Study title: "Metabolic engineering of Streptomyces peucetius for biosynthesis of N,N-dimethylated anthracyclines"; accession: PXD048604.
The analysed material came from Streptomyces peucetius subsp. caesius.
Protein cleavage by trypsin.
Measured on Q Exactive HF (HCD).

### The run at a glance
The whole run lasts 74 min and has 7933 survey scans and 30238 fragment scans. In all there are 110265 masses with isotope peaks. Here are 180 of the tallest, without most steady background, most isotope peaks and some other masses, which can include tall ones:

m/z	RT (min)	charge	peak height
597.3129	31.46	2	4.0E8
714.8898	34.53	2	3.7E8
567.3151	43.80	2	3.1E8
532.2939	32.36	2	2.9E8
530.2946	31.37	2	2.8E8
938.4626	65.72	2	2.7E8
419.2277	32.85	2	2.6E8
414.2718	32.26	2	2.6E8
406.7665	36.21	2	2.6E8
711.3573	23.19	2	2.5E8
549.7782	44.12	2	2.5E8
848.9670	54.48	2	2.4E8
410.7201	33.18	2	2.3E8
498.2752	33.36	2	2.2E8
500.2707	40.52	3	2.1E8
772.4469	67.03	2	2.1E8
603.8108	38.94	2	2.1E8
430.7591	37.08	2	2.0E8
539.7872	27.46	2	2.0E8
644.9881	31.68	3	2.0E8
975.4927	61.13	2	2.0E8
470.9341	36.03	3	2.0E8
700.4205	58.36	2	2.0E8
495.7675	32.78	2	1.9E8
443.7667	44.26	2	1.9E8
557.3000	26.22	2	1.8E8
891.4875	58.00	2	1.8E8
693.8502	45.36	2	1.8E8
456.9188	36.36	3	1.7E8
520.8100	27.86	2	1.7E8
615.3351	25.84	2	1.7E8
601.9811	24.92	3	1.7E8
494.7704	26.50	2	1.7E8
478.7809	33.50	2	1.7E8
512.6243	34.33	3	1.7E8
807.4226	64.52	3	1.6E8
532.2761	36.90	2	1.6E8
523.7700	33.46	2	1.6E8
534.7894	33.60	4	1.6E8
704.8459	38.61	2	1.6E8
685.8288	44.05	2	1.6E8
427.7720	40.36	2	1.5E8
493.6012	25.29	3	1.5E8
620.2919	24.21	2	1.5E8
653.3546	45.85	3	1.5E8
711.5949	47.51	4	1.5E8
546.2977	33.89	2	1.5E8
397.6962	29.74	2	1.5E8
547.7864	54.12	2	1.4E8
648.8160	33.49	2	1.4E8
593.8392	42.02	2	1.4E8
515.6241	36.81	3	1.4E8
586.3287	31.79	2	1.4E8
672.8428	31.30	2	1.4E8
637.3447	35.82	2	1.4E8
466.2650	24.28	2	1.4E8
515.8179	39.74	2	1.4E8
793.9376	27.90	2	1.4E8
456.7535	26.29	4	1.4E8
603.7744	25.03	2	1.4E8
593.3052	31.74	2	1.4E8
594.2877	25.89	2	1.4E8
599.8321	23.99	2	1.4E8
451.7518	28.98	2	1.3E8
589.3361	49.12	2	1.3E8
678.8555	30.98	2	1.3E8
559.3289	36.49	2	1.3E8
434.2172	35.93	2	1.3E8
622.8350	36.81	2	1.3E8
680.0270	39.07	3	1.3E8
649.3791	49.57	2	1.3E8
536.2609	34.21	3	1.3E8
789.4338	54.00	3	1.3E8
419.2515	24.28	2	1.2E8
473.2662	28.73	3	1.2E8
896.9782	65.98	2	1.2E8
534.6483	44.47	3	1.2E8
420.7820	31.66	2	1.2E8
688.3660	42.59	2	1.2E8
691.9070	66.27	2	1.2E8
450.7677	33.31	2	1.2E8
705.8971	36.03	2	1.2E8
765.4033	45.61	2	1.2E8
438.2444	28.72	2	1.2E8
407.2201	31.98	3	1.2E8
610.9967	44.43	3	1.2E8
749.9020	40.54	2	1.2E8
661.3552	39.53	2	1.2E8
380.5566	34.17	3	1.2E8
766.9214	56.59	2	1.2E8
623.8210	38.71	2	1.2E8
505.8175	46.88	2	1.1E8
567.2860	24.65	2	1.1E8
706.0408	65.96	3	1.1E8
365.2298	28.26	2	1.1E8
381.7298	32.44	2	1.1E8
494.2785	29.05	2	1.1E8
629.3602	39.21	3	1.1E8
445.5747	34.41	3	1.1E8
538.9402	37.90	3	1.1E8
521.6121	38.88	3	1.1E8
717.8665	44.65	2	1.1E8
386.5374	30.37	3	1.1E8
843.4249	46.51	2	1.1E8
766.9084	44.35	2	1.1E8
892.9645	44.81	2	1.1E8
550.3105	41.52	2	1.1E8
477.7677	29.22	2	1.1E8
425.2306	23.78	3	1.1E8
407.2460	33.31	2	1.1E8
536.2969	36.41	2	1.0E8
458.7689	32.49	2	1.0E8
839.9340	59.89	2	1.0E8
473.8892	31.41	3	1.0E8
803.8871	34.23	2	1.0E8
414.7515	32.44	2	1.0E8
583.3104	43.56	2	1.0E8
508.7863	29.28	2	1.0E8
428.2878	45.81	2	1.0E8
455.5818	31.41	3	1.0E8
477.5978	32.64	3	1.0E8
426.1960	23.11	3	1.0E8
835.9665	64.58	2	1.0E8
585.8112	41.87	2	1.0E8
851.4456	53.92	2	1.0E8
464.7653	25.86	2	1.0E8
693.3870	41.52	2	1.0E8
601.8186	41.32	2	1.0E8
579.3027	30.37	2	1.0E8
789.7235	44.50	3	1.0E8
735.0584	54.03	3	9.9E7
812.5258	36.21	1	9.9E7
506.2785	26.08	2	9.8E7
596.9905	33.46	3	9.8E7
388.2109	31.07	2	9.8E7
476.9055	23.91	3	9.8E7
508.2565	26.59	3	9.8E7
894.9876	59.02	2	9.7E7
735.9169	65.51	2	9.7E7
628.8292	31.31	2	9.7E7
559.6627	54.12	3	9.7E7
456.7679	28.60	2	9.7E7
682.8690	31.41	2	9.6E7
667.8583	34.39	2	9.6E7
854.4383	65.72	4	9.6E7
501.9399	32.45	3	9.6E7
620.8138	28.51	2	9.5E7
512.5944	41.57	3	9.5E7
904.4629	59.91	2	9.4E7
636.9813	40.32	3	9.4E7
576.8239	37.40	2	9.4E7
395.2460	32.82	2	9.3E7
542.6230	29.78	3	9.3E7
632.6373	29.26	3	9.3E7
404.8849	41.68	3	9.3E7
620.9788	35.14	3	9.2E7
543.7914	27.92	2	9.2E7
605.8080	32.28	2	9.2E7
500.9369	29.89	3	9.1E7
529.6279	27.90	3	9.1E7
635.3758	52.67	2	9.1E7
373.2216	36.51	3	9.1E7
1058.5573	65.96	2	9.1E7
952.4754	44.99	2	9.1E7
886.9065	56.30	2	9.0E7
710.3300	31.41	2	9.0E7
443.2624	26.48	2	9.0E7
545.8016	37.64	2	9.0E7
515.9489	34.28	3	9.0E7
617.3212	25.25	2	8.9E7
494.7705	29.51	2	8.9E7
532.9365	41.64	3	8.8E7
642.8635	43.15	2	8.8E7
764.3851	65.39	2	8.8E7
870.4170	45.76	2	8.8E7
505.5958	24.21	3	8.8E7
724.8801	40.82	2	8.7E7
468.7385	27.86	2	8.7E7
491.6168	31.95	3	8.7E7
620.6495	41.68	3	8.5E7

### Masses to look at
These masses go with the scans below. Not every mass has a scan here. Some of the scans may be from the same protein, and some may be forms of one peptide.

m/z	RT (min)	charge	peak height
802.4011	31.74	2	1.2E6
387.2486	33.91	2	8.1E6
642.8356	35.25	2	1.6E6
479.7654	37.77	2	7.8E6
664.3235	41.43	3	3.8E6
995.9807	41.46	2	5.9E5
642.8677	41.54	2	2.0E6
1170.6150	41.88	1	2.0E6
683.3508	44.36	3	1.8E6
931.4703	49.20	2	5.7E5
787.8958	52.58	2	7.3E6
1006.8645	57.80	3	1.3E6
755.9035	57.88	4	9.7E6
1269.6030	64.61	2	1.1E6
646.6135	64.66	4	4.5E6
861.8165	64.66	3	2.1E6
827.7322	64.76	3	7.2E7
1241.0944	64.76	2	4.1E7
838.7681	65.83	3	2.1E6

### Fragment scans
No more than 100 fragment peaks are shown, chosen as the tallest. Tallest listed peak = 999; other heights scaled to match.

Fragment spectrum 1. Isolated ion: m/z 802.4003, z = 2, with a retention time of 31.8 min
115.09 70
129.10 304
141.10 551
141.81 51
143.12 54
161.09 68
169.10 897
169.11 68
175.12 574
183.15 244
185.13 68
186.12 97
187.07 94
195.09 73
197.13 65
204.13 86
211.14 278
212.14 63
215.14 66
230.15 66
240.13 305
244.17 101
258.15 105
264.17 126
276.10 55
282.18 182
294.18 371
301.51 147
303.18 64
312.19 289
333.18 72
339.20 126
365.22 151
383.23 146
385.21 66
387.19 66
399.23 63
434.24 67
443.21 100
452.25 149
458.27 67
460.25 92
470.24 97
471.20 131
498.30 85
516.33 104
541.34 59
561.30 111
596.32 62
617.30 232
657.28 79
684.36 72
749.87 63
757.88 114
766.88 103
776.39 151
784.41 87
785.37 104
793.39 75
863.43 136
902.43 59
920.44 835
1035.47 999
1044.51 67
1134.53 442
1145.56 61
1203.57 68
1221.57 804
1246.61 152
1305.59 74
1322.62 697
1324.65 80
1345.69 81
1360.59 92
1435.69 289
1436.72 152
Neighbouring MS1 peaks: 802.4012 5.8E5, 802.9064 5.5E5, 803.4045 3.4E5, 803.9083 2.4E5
ID: APLTSVDGSSQTGLDR (prob. 0.99)
Peak annotations:
141.10,a2
169.10,b2
175.12,y1
183.15,int. PL-CO
197.13,int. LT-H2O
211.14,int. PL
215.14,int. LT
264.17,b3-H2O
282.18,b3
294.18,int. PLT-H2O
312.19,int. PLT
365.22,b4-H2O
383.23,b4
399.23,int. PLTS
452.25,b5-H2O
460.25,y4
561.30,y5
684.36,b7
757.88,y15-H2O²⁺
766.88,y15²⁺
776.39,y7
793.39,precursor-H2O²⁺
863.43,y8
902.43,y9-H2O
920.44,y9
1035.47,y10
1134.53,y11
1203.57,y12-H2O
1221.57,y12
1305.59,y13-NH3
1322.62,y13
1435.69,y14

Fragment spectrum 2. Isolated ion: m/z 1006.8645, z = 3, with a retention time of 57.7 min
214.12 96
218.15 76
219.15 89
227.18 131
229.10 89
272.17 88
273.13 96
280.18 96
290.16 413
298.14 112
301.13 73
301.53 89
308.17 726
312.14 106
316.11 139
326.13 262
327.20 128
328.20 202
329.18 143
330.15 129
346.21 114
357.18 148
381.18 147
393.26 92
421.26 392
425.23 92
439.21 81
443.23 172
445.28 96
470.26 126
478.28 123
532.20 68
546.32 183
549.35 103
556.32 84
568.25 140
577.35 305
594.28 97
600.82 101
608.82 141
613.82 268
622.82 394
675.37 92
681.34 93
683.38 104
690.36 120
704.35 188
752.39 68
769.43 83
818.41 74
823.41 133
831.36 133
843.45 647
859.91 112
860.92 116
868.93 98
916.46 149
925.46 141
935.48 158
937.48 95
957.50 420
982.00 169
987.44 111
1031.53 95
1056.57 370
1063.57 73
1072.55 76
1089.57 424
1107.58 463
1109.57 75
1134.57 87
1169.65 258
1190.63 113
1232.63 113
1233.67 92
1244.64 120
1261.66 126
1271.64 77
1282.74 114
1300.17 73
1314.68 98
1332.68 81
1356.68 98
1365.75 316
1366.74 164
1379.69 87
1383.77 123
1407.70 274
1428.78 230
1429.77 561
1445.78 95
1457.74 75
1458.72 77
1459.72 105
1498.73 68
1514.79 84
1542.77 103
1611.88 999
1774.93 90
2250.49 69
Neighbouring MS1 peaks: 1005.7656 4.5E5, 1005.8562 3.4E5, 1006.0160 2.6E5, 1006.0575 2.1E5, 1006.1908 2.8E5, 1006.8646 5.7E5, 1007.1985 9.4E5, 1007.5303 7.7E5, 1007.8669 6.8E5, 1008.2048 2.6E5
ID: HGIIGVGSVDATHYPMTLIVNPAETVQAK (prob. 0.99)
Peak annotations:
214.12,int. VN
218.15,y2
227.18,int. II
229.10,int. PM
280.18,a3
290.16,b3-H2O
298.14,int. PAE
308.17,b3
312.14,int. PMT-H2O
327.20,int. IVN
328.20,y3-H2O
329.18,y3-NH3
330.15,int. PMT
346.21,y3
393.26,a4
421.26,b4
443.23,int. PMTL
445.28,y4
478.28,b5
546.32,y5
549.35,a6
556.32,int. PMTLI
577.35,b6
613.82,b13-H2O²⁺
622.82,b13²⁺
675.37,y6
704.35,b14²⁺
818.41,b16²⁺
843.45,y8
859.91,b17-H2O²⁺
868.93,b17²⁺
916.46,b18-H2O²⁺
925.46,b18²⁺
935.48,b10
957.50,y9
982.00,b19²⁺
1031.53,b20²⁺
1056.57,y10
1089.57,b12-H2O
1107.58,b12
1169.65,y11
1244.64,b13
1282.74,y12
1383.77,y13
1407.70,b14
1611.88,y15
1774.93,y16

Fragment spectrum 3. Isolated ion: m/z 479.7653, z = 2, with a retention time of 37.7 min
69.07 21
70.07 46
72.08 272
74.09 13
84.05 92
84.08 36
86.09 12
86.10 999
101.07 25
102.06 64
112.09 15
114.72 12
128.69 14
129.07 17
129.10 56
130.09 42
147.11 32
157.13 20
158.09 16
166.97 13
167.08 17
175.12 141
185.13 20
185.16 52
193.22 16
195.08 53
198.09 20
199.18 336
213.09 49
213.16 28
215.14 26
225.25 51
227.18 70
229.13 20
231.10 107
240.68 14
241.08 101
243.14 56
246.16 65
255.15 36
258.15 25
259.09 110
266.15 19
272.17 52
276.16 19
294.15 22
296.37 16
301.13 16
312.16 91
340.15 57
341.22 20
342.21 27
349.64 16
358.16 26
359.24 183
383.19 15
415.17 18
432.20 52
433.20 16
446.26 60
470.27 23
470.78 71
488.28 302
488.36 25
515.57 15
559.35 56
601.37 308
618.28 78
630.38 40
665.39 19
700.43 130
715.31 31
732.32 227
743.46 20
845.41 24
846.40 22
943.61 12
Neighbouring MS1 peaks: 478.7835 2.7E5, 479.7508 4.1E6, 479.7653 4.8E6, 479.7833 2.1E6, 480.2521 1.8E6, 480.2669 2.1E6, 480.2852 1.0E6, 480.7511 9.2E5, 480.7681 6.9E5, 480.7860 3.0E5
ID: EEVLELAR (prob. 0.99)
Peak annotations:
72.08,imm V
84.05,imm E-H2O
86.10,imm L/I
102.06,a1
112.09,imm R-NH3
157.13,int. LA-CO
158.09,y1-NH3
175.12,y1
185.13,int. LA
185.16,int. VL-CO
213.16,int. VL
215.14,int. LE-CO
229.13,y2-NH3
231.10,a2
241.08,b2-H2O
243.14,int. LE
246.16,y2
259.09,b2
340.15,b3-H2O
342.21,y3-NH3
358.16,b3
359.24,y3
470.27,y4-H2O
488.28,y4
601.37,y5
700.43,y6
Another precursor seems to contribute: IINWC(cam)PR/2 at m/z 479.75, with b2 227.18, y2 272.17, b3 341.22, y3 432.20, y4 618.28, y5 732.32, y6 845.41

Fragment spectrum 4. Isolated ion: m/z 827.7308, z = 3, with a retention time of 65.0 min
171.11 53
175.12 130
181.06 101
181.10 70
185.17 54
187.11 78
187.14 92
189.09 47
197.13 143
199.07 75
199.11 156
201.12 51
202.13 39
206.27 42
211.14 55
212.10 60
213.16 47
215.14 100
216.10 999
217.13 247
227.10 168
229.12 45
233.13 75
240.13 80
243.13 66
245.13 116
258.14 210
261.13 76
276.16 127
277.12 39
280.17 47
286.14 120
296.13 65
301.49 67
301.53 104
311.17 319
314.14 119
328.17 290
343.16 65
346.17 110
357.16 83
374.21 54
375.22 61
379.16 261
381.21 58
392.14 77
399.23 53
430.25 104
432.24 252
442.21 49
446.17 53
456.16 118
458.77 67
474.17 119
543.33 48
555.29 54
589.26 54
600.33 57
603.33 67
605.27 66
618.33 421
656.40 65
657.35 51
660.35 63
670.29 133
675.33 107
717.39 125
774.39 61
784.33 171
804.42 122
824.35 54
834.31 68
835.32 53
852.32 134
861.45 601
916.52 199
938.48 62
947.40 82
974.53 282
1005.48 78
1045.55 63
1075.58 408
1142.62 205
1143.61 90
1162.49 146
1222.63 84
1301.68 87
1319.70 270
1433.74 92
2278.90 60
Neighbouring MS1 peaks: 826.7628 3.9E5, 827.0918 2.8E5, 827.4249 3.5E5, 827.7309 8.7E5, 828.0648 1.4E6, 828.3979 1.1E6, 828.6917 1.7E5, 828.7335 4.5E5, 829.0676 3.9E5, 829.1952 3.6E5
ID: SQYPESC(cam)PVNPFTLGSVWGVEK (prob. 0.99)
Peak annotations:
171.11,int. LG
187.11,int. SV
187.14,int. TL-CO
197.13,int. PV
199.07,b2-NH3
199.11,int. PE-CO
212.10,int. NP
215.14,int. TL
216.10,b2
217.13,int. PF-CO
227.10,int. PE
233.13,int. YP-CO
245.13,int. PF
258.14,y2-H2O
261.13,int. YP
276.16,y2
286.14,int. GVE
296.13,int. PES-H2O
311.17,int. PVN
314.14,int. PES
328.17,int. PFT-H2O
346.17,int. PFT
375.22,y3
379.16,b3
432.24,y4
474.17,int. PESC(cam)
555.29,int. PVNPF
605.27,b5
618.33,y5
660.35,y12²⁺
670.29,int. PESC(cam)PV
717.39,y6
804.42,y7
834.31,b7-H2O
852.32,b7
861.45,y8
974.53,y9
1075.58,y10
1162.49,b10
1222.63,y11
1301.68,y12-H2O
1319.70,y12
1433.74,y13

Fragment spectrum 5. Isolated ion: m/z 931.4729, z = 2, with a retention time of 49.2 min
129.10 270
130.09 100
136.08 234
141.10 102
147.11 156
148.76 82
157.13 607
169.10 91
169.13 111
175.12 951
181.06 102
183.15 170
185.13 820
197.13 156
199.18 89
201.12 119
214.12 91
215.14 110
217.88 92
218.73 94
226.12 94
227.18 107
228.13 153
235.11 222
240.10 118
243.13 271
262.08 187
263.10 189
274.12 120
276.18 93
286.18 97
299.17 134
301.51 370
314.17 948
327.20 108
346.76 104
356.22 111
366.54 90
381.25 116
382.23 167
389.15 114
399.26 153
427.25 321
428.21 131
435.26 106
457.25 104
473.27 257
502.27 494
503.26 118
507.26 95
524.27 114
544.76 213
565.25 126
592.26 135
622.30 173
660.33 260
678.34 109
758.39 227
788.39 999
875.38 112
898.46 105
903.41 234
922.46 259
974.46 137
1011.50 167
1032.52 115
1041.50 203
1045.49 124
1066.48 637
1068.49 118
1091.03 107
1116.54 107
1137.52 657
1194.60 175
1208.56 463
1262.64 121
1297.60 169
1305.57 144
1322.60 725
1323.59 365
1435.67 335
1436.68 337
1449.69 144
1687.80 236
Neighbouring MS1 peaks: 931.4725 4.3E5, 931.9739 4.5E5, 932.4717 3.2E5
ID: ALEILNAAYDGAGTPTER (prob. 0.99)
Peak annotations:
136.08,imm Y
157.13,a2
175.12,y1
185.13,b2
199.18,int. IL-CO
215.14,int. LE-CO
227.18,int. IL
228.13,int. LN
235.11,int. AY
243.13,int. LE
286.18,a3
299.17,int. LNA
314.17,b3
356.22,int. LEI
399.26,a4
427.25,b4
502.27,y4
660.33,y6
788.39,y8
903.41,y9
922.46,precursor-H2O²⁺
1066.48,y10
1137.52,y11
1208.56,y12
1305.57,y13-NH3
1322.60,y13
1435.67,y14
1436.68,y14+i
1687.80,b17

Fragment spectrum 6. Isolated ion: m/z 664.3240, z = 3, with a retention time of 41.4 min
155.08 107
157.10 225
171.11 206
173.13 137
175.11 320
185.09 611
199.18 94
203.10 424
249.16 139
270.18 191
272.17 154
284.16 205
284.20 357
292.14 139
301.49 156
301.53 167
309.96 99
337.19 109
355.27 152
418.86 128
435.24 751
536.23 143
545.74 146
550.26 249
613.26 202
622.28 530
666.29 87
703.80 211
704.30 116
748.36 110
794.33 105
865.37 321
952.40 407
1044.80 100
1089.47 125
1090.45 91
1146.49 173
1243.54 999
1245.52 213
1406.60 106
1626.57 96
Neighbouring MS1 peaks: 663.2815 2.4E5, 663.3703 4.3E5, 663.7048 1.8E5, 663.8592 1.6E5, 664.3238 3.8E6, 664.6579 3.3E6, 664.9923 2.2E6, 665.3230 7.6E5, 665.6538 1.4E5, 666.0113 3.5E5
ID: TTVGLLYPGHSAEDDYPR (prob. 0.99)
Peak annotations:
155.08,int. PG
157.10,int. VG
171.11,int. GL
175.11,a2
185.09,b2-H2O
203.10,b2
270.18,int. VGL
272.17,y2
284.16,b3-H2O
284.20,int. GLL
292.14,int. PGH
435.24,y3
536.23,y9-H2O²⁺
550.26,y4
613.26,y11-H2O²⁺
622.28,y11²⁺
703.80,y12²⁺
794.33,y6
865.37,y7
952.40,y8
1089.47,y9
1146.49,y10
1243.54,y11
1406.60,y12

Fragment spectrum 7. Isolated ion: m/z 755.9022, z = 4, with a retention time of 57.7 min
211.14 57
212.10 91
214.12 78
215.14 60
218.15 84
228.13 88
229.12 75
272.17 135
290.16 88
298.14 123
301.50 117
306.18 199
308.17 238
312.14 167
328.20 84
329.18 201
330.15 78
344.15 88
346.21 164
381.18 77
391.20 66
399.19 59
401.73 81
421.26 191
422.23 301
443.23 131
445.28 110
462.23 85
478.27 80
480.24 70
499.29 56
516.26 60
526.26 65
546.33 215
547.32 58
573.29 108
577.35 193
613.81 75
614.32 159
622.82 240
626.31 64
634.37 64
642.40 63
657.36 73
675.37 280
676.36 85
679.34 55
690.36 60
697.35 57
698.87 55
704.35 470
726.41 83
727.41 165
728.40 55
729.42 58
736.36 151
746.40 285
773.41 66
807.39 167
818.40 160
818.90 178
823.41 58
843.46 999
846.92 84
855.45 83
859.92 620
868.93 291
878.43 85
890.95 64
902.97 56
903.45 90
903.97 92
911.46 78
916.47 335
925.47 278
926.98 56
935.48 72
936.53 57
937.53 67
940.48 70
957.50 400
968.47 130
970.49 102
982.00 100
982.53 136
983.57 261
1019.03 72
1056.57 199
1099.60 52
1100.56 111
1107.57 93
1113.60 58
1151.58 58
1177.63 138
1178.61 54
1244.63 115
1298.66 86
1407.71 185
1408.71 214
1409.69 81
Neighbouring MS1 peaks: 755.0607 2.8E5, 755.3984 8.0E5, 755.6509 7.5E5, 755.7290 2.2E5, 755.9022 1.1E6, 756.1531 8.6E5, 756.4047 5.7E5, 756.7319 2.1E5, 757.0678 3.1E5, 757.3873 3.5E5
ID: HGIIGVGSVDATHYPMTLIVNPAETVQAK isolated at M+2 (prob. 0.99)
Peak annotations:
212.10,int. NP
214.12,int. VN
215.14,int. TL
218.15,y2
228.13,int. VQ
290.16,b3-H2O
298.14,int. PAE
308.17,b3
312.14,int. PMT-H2O
328.20,y3-H2O
329.18,y3-NH3
330.15,int. PMT
346.21,y3
399.19,int. PAET
401.73,b9-H2O²⁺
421.26,b4
422.23,y8²⁺
443.23,int. PMTL
445.28,y4
478.27,b5
546.33,y5
577.35,b6
613.81,b13-H2O²⁺
622.82,b13²⁺
626.31,int. PAETVQ
634.37,b7
657.36,y6-H2O
675.37,y6
704.35,b14²⁺
728.40,y7-H2O
746.40,y7
818.40,b16²⁺
818.90,b16²⁺+i
843.46,y8
859.92,b17-H2O²⁺
868.93,b17²⁺
916.47,b18-H2O²⁺
925.47,b18²⁺
935.48,b10
940.48,y9-NH3
957.50,y9
982.00,b19²⁺
1056.57,y10
1107.57,b12
1244.63,b13
1407.71,b14
1408.71,b14+i

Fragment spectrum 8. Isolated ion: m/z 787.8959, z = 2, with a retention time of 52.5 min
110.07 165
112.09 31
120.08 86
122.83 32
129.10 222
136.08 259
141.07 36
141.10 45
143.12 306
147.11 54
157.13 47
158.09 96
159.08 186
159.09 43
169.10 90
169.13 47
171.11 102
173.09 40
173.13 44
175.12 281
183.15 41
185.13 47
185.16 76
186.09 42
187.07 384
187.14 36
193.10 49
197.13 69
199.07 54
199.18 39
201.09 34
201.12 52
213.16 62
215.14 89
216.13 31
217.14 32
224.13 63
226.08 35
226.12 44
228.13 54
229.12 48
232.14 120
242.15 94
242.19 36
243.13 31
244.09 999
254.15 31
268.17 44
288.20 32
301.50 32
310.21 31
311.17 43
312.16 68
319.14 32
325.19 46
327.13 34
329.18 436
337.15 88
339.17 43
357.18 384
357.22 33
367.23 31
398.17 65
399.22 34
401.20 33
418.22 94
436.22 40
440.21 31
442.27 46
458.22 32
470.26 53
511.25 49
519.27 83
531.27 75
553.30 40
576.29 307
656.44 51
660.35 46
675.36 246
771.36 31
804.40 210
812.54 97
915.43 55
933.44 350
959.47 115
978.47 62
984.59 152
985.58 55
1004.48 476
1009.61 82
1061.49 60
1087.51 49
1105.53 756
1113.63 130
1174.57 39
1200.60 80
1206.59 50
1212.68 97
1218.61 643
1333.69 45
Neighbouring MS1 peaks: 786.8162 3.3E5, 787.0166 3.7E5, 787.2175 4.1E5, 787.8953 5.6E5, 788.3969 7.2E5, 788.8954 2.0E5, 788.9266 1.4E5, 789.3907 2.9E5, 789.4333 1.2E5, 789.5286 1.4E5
ID: DAGILTAEEVGTWGR (prob. 0.99)
Peak annotations:
112.09,imm R-NH3
143.12,int. GI-CO
158.09,y1-NH3
159.08,a2
159.09,imm W
171.11,int. GI
173.09,int. TA
175.12,y1
187.07,b2
187.14,int. LT-CO
197.13,int. LT-H2O
201.09,int. AE
201.12,int. EV-CO
215.14,int. LT
226.08,b3-H2O
229.12,int. EV
232.14,y2
242.15,int. AGI
244.09,b3
329.18,a4
339.17,b4-H2O
357.18,b4
418.22,y3
442.27,a5
458.22,y8-H2O²⁺
470.26,b5
519.27,y4
553.30,b6-H2O
576.29,y5
675.36,y6
804.40,y7
915.43,y8-H2O
933.44,y8
1004.48,y9
1087.51,y10-H2O
1105.53,y10
1200.60,y11-H2O
1218.61,y11

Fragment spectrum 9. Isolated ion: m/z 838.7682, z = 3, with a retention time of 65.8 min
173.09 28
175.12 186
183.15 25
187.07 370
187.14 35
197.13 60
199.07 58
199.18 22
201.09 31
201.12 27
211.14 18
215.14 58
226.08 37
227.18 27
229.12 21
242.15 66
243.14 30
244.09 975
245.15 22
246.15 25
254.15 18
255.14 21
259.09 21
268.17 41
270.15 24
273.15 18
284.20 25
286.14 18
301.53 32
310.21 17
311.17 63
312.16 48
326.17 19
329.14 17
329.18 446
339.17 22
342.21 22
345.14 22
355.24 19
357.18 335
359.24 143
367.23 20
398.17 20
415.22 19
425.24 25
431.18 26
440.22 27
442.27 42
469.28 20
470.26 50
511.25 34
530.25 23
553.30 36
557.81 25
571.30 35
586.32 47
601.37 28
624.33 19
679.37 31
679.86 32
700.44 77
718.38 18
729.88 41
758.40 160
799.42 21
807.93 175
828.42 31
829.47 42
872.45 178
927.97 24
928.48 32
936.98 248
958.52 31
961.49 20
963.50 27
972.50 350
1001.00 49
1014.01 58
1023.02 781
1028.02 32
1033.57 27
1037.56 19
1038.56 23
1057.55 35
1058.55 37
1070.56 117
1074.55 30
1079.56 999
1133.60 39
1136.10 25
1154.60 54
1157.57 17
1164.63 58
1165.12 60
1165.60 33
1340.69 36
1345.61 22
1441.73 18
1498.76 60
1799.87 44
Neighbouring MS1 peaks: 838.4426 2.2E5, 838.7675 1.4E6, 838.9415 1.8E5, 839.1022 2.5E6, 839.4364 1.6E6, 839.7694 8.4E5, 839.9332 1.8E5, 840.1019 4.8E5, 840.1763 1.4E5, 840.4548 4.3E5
Against scan 8, the neutral mass is about 939.51 Da heavier. Recurring here: scan 8's b2, b3, b4, b5 and y1.
ID: DAGILTAEEVGTWGREEVLELAR (prob. 0.99)
Peak annotations:
173.09,int. TA
175.12,y1
187.07,b2
187.14,int. LT-CO
197.13,int. LT-H2O
199.18,int. IL-CO
201.09,int. AE
215.14,int. LT
226.08,b3-H2O
227.18,int. IL
242.15,int. AGI
243.14,int. LE
244.09,b3
246.15,y2
259.09,int. EE
284.20,int. GIL
286.14,int. EVG
329.18,a4
339.17,b4-H2O
342.21,y3-NH3
357.18,b4
359.24,y3
431.18,int. TAEE
442.27,a5
470.26,b5
553.30,b6-H2O
557.81,y9²⁺
571.30,b6
586.32,y10²⁺
601.37,y5
624.33,b7-H2O
679.37,y11²⁺
700.44,y6
729.88,y12²⁺
758.40,y13²⁺
799.42,y14-NH3²⁺
807.93,y14²⁺
829.47,y7
872.45,y15²⁺
927.97,y16-H2O²⁺
928.48,y16-H2O²⁺+i
936.98,y16²⁺
958.52,y8
963.50,y17-H2O²⁺
972.50,y17²⁺
1014.01,b19²⁺
1023.02,y18²⁺
1070.56,y19-H2O²⁺
1079.56,y19²⁺
1136.10,y20²⁺
1157.57,b12
1340.69,y11-NH3
1498.76,y13-NH3

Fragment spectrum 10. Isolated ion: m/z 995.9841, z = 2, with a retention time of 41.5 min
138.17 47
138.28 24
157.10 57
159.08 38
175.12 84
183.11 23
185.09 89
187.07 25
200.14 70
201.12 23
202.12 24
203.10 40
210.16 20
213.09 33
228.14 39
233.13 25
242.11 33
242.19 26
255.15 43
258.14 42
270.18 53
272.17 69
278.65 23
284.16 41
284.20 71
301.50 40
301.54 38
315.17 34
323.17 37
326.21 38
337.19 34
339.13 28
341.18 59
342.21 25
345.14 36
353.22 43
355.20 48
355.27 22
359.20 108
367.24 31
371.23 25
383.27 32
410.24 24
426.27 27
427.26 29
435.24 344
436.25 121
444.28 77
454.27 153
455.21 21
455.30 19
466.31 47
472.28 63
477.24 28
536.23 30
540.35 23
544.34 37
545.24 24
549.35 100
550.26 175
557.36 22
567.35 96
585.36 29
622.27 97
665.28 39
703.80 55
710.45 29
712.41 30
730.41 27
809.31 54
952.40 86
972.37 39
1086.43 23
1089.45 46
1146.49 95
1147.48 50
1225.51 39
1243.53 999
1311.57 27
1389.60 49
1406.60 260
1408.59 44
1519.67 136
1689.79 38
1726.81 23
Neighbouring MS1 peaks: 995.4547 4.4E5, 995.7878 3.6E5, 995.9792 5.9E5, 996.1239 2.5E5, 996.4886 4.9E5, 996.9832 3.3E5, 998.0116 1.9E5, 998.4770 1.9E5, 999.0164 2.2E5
The same neutral mass as scan 6, at another charge and at about the same time. The peaks in common include scan 6's y4, y8, y9, y10, y11, y11²⁺, y12 and y12²⁺.
ID: TTVGLLYPGHSAEDDYPR (prob. 0.99)
Peak annotations:
157.10,int. VG
159.08,int. SA
175.12,y1
183.11,int. TV-H2O
185.09,b2-H2O
201.12,int. TV
203.10,b2
255.15,y2-NH3
258.14,int. TVG
270.18,int. VGL
272.17,y2
284.16,b3-H2O
284.20,int. GLL
341.18,b4-H2O
359.20,b4
371.23,int. TVGL
383.27,int. VGLL
435.24,y3
444.28,a5
454.27,b5-H2O
455.21,int. YPGH
472.28,b5
536.23,y9-H2O²⁺
545.24,y9²⁺
550.26,y4
557.36,a6
567.35,b6-H2O
585.36,b6
622.27,y11²⁺
665.28,y5
703.80,y12²⁺
730.41,b7-H2O
952.40,y8
1089.45,y9
1146.49,y10
1225.51,y11-H2O
1243.53,y11
1406.60,y12
1519.67,y13
1689.79,y15

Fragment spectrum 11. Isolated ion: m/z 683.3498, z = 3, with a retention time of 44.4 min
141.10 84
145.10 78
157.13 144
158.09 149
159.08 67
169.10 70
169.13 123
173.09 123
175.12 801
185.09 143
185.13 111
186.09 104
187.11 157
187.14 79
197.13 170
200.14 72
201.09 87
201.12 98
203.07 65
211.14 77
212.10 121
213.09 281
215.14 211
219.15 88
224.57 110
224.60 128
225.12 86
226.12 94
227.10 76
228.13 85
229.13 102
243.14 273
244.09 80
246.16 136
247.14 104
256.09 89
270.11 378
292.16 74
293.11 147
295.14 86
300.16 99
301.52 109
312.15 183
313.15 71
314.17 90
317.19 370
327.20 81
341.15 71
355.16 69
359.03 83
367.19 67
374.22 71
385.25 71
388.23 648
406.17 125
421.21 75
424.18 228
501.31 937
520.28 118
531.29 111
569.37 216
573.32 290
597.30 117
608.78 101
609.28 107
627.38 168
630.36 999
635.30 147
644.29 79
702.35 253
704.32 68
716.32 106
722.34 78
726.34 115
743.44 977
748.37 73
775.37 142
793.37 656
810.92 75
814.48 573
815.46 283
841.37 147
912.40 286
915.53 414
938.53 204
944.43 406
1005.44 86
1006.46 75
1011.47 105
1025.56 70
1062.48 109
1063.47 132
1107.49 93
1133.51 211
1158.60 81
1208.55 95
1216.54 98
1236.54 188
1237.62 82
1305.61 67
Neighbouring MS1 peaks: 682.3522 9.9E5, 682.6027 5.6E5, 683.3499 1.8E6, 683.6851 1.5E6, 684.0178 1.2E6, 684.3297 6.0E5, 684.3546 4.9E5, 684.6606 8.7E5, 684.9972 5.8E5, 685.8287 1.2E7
ID: none found

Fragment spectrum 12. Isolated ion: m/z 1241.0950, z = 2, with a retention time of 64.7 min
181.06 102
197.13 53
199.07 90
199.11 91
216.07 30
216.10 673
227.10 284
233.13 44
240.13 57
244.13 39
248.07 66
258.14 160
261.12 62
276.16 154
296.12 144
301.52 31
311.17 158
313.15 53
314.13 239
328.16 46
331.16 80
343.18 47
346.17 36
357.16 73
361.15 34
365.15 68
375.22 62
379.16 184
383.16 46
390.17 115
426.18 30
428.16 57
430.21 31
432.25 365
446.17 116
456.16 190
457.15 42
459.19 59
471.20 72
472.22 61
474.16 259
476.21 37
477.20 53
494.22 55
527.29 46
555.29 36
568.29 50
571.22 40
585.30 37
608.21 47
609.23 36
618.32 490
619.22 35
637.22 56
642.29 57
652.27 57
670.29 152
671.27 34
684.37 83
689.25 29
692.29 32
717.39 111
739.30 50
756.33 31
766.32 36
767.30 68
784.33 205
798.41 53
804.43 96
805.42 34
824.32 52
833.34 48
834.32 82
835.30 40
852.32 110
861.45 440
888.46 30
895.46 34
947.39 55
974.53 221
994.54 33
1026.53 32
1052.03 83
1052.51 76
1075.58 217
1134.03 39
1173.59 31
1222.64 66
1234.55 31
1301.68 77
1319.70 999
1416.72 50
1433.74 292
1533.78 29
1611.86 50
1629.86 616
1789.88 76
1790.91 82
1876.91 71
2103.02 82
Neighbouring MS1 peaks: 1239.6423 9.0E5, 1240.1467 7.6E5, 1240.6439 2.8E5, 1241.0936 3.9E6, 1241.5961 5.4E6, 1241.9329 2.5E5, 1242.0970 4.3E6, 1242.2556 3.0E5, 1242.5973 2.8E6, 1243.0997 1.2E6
The same neutral mass as scan 4, in a different charge state and at about the same time. Shared peaks include that scan's y6, y7, y8, y9, y10, y11, y12 and y13.
ID: SQYPESC(cam)PVNPFTLGSVWGVEK (prob. 0.99)
Peak annotations:
197.13,int. PV
199.07,b2-NH3
199.11,int. PE-CO
216.10,b2
227.10,int. PE
233.13,int. YP-CO
244.13,int. GSV
248.07,int. SC(cam)
258.14,y2-H2O
261.12,int. YP
276.16,y2
296.12,int. PES-H2O
311.17,int. PVN
314.13,int. PES
328.16,int. PFT-H2O
343.18,int. VWG
346.17,int. PFT
357.16,int. C(cam)PV
361.15,b3-H2O
375.22,y3
379.16,b3
390.17,int. YPE
430.21,int. GSVW
432.25,y4
459.19,b4-NH3
471.20,int. C(cam)PVN
472.22,int. WGVE
474.16,int. PESC(cam)
476.21,b4
477.20,int. YPES
555.29,int. PVNPF
571.22,int. PESC(cam)P
618.32,y5
670.29,int. PESC(cam)PV
692.29,b6
717.39,y6
804.43,y7
824.32,a7
834.32,b7-H2O
835.30,b7-NH3
852.32,b7
861.45,y8
895.46,y16²⁺
974.53,y9
1075.58,y10
1222.64,y11
1301.68,y12-H2O
1319.70,y12
1416.72,y13-NH3
1433.74,y13
1611.86,y15-H2O
1629.86,y15
1789.88,y16
1876.91,y17
2103.02,y19

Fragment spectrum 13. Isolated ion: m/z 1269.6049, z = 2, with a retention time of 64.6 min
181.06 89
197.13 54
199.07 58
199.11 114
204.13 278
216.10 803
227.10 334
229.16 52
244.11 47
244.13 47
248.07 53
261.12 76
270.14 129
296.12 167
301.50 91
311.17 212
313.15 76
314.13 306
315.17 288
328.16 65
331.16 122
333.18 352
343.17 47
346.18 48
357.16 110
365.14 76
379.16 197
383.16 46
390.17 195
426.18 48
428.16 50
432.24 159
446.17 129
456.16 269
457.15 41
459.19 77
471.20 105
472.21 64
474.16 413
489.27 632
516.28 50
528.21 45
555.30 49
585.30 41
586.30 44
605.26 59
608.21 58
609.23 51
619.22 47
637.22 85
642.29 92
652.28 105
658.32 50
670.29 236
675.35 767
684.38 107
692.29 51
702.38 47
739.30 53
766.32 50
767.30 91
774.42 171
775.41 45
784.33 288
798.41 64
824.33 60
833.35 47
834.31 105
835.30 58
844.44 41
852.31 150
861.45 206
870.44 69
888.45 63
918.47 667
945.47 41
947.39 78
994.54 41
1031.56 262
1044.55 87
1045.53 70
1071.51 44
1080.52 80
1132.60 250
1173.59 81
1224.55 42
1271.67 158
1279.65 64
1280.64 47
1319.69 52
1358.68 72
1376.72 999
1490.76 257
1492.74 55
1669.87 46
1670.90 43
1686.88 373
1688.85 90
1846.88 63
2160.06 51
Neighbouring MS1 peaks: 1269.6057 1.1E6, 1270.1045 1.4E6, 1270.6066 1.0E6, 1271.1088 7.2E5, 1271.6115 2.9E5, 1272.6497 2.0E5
Against scan 12, the neutral mass is about 57.02 Da heavier. Recurring here: that scan's b2, b3, b6 and b7. Shifted by that mass: that scan's y2 to 333.18, y3 to 432.24, y4 to 489.27, y5 to 675.35, y6 to 774.42.
ID: SQYPESC(cam)PVNPFTLGSVWGVEK(cam) (prob. 0.70) or something else (prob. 0.30)
Peak annotations:
197.13,int. PV
199.07,b2-NH3
199.11,int. PE-CO
204.13,y1
216.10,b2
227.10,int. PE
244.11,int. WG
244.13,int. GSV
248.07,int. SC(cam)
261.12,int. YP
296.12,int. PES-H2O
311.17,int. PVN
314.13,int. PES
315.17,y2-H2O
328.16,int. PFT-H2O
333.18,y2
343.17,int. VWG
346.18,int. PFT
357.16,int. C(cam)PV
379.16,b3
390.17,int. YPE
432.24,y3
459.19,b4-NH3
471.20,int. C(cam)PVN
474.16,int. PESC(cam)
489.27,y4
516.28,int. PFTLG
555.30,int. PVNPF
605.26,b5
658.32,y5-NH3
670.29,int. PESC(cam)PV
675.35,y5
692.29,b6
774.42,y6
824.33,a7
834.31,b7-H2O
835.30,b7-NH3
852.31,b7
861.45,y7
918.47,y8
1031.56,y9
1071.51,y19-H2O²⁺
1080.52,y19²⁺
1132.60,y10
1279.65,y11
1376.72,y12
1490.76,y13
1669.87,y15-NH3
1686.88,y15
2160.06,y19

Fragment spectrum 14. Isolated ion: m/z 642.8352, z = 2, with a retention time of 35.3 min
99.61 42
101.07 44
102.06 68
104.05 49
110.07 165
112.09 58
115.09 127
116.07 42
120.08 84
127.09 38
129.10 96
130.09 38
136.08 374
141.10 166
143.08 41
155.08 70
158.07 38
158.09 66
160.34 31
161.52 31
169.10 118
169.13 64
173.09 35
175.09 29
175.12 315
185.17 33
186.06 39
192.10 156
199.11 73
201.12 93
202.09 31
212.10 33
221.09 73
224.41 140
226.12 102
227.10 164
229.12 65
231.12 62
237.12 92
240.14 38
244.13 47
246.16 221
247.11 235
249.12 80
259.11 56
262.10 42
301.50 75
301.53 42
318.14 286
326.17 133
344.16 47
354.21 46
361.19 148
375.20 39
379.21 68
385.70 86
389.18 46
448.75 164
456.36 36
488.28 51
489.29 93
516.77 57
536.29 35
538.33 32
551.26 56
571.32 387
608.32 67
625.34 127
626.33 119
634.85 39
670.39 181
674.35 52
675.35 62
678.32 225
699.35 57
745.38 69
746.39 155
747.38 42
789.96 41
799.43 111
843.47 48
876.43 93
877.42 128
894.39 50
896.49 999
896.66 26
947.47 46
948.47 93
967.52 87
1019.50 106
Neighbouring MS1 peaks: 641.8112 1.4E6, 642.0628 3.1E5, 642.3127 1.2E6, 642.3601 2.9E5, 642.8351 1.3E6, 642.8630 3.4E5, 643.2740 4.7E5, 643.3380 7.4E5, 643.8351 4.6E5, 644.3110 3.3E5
ID: YGPAPEVPVEAR (prob. 0.99)
Peak annotations:
102.06,imm E
112.09,imm R-NH3
136.08,imm Y
158.09,y1-NH3
175.12,y1
221.09,b2
226.12,int. GPA
246.16,y2
318.14,b3
326.17,int. PEV
361.19,a4
375.20,y3
389.18,b4
448.75,y8²⁺
571.32,y5
670.39,y6
799.43,y7
896.49,y8
967.52,y9
Another precursor seems to contribute: YTAAMAADIEAR/2 at m/z 641.81, with y4 488.28, y6 674.35, y7 745.38, y8 876.43, y9 947.47

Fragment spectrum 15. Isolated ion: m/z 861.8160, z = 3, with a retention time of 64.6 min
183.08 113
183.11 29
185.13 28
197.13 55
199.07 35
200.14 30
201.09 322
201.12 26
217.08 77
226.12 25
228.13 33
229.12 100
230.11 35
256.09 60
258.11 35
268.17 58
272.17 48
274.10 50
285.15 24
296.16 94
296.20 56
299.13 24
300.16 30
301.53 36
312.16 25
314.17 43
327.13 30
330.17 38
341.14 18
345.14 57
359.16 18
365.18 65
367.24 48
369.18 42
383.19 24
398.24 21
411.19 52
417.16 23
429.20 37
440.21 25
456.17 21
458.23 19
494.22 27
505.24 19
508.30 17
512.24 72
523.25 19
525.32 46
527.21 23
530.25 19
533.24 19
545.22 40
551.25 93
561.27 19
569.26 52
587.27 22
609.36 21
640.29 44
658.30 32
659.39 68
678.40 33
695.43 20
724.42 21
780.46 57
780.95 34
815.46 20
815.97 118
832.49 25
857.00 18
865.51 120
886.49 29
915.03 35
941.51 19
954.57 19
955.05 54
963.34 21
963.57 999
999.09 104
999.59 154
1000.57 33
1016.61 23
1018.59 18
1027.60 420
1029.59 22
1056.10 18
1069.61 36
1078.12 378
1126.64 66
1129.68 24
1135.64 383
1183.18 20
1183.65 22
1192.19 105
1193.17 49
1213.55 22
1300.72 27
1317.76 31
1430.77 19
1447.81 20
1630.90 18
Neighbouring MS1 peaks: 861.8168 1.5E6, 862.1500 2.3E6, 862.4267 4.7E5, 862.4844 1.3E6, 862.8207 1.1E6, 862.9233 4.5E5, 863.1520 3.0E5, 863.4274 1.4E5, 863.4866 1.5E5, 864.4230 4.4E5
ID: EALDTGAPVVALESTIIAHGLPRPR (prob. 0.99)
Peak annotations:
183.08,b2-H2O
185.13,int. AL
197.13,int. PV
199.07,int. DT-H2O
201.09,b2
201.12,int. LD-CO
217.08,int. DT
226.12,int. GAP
229.12,int. LD
230.11,int. TGA
256.09,int. DTG-H2O
268.17,int. APV
272.17,y2
274.10,int. DTG
296.16,b3-H2O
296.20,int. PVV
300.16,int. ALD
312.16,int. LDT-H2O
314.17,b3
330.17,int. LDT
345.14,int. DTGA
367.24,int. APVV
411.19,b4-H2O
429.20,b4
508.30,y4-NH3
512.24,b5-H2O
525.32,y4
530.25,b5
569.26,b6-H2O
587.27,b6
609.36,int. PVVALE
640.29,b7-H2O
658.30,b7
659.39,y12²⁺
678.40,y6-NH3
695.43,y6
780.46,y14²⁺
815.46,y7-NH3
815.97,y15²⁺
832.49,y7
857.00,y16-NH3²⁺
865.51,y16²⁺
886.49,y8-NH3
915.03,y17²⁺
954.57,y18-H2O²⁺
955.05,y18-NH3²⁺
963.57,y18²⁺
999.09,y19²⁺
999.59,y9-NH3
1016.61,y9
1018.59,y20-H2O²⁺
1027.60,y20²⁺
1069.61,y21-NH3²⁺
1078.12,y21²⁺
1126.64,y22-H2O²⁺
1129.68,y10
1135.64,y22²⁺
1183.18,y23-H2O²⁺
1183.65,y23-NH3²⁺
1192.19,y23²⁺
1300.72,y12-NH3
1317.76,y12

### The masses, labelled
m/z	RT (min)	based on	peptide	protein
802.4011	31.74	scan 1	APLTSVDGSSQTGLDR	-
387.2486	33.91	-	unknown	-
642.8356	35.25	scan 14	YGPAPEVPVEAR	-
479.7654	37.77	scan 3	EEVLELAR	Decarboxylase (A0ABY6I5K1)
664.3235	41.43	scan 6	TTVGLLYPGHSAEDDYPR	Decarboxylase (A0ABY6I5K1)
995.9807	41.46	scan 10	TTVGLLYPGHSAEDDYPR	Decarboxylase (A0ABY6I5K1)
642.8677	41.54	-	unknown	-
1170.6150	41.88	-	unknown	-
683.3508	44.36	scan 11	unknown	-
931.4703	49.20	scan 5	ALEILNAAYDGAGTPTER	-
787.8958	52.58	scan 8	DAGILTAEEVGTWGR	Decarboxylase (A0ABY6I5K1)
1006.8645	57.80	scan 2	HGIIGVGSVDATHYPMTLIVNPAETVQAK	-
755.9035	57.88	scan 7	HGIIGVGSVDATHYPMTLIVNPAETVQAK isolated at M+2	-
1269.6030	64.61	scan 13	SQYPESC(cam)PVNPFTLGSVWGVEK(cam) (uncertain)	-
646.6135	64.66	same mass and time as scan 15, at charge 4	EALDTGAPVVALESTIIAHGLPRPR	-
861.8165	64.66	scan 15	EALDTGAPVVALESTIIAHGLPRPR	-
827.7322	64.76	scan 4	SQYPESC(cam)PVNPFTLGSVWGVEK	-
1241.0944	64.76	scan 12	SQYPESC(cam)PVNPFTLGSVWGVEK	-
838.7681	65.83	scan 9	DAGILTAEEVGTWGREEVLELAR	Decarboxylase (A0ABY6I5K1)

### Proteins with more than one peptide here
- Scans 3, 6, 8, 9 and 10: 4 peptides of Decarboxylase (OGH68_12830, A0ABY6I5K1). These scans cover residues 2-19 and 151-173 of its 242 residues.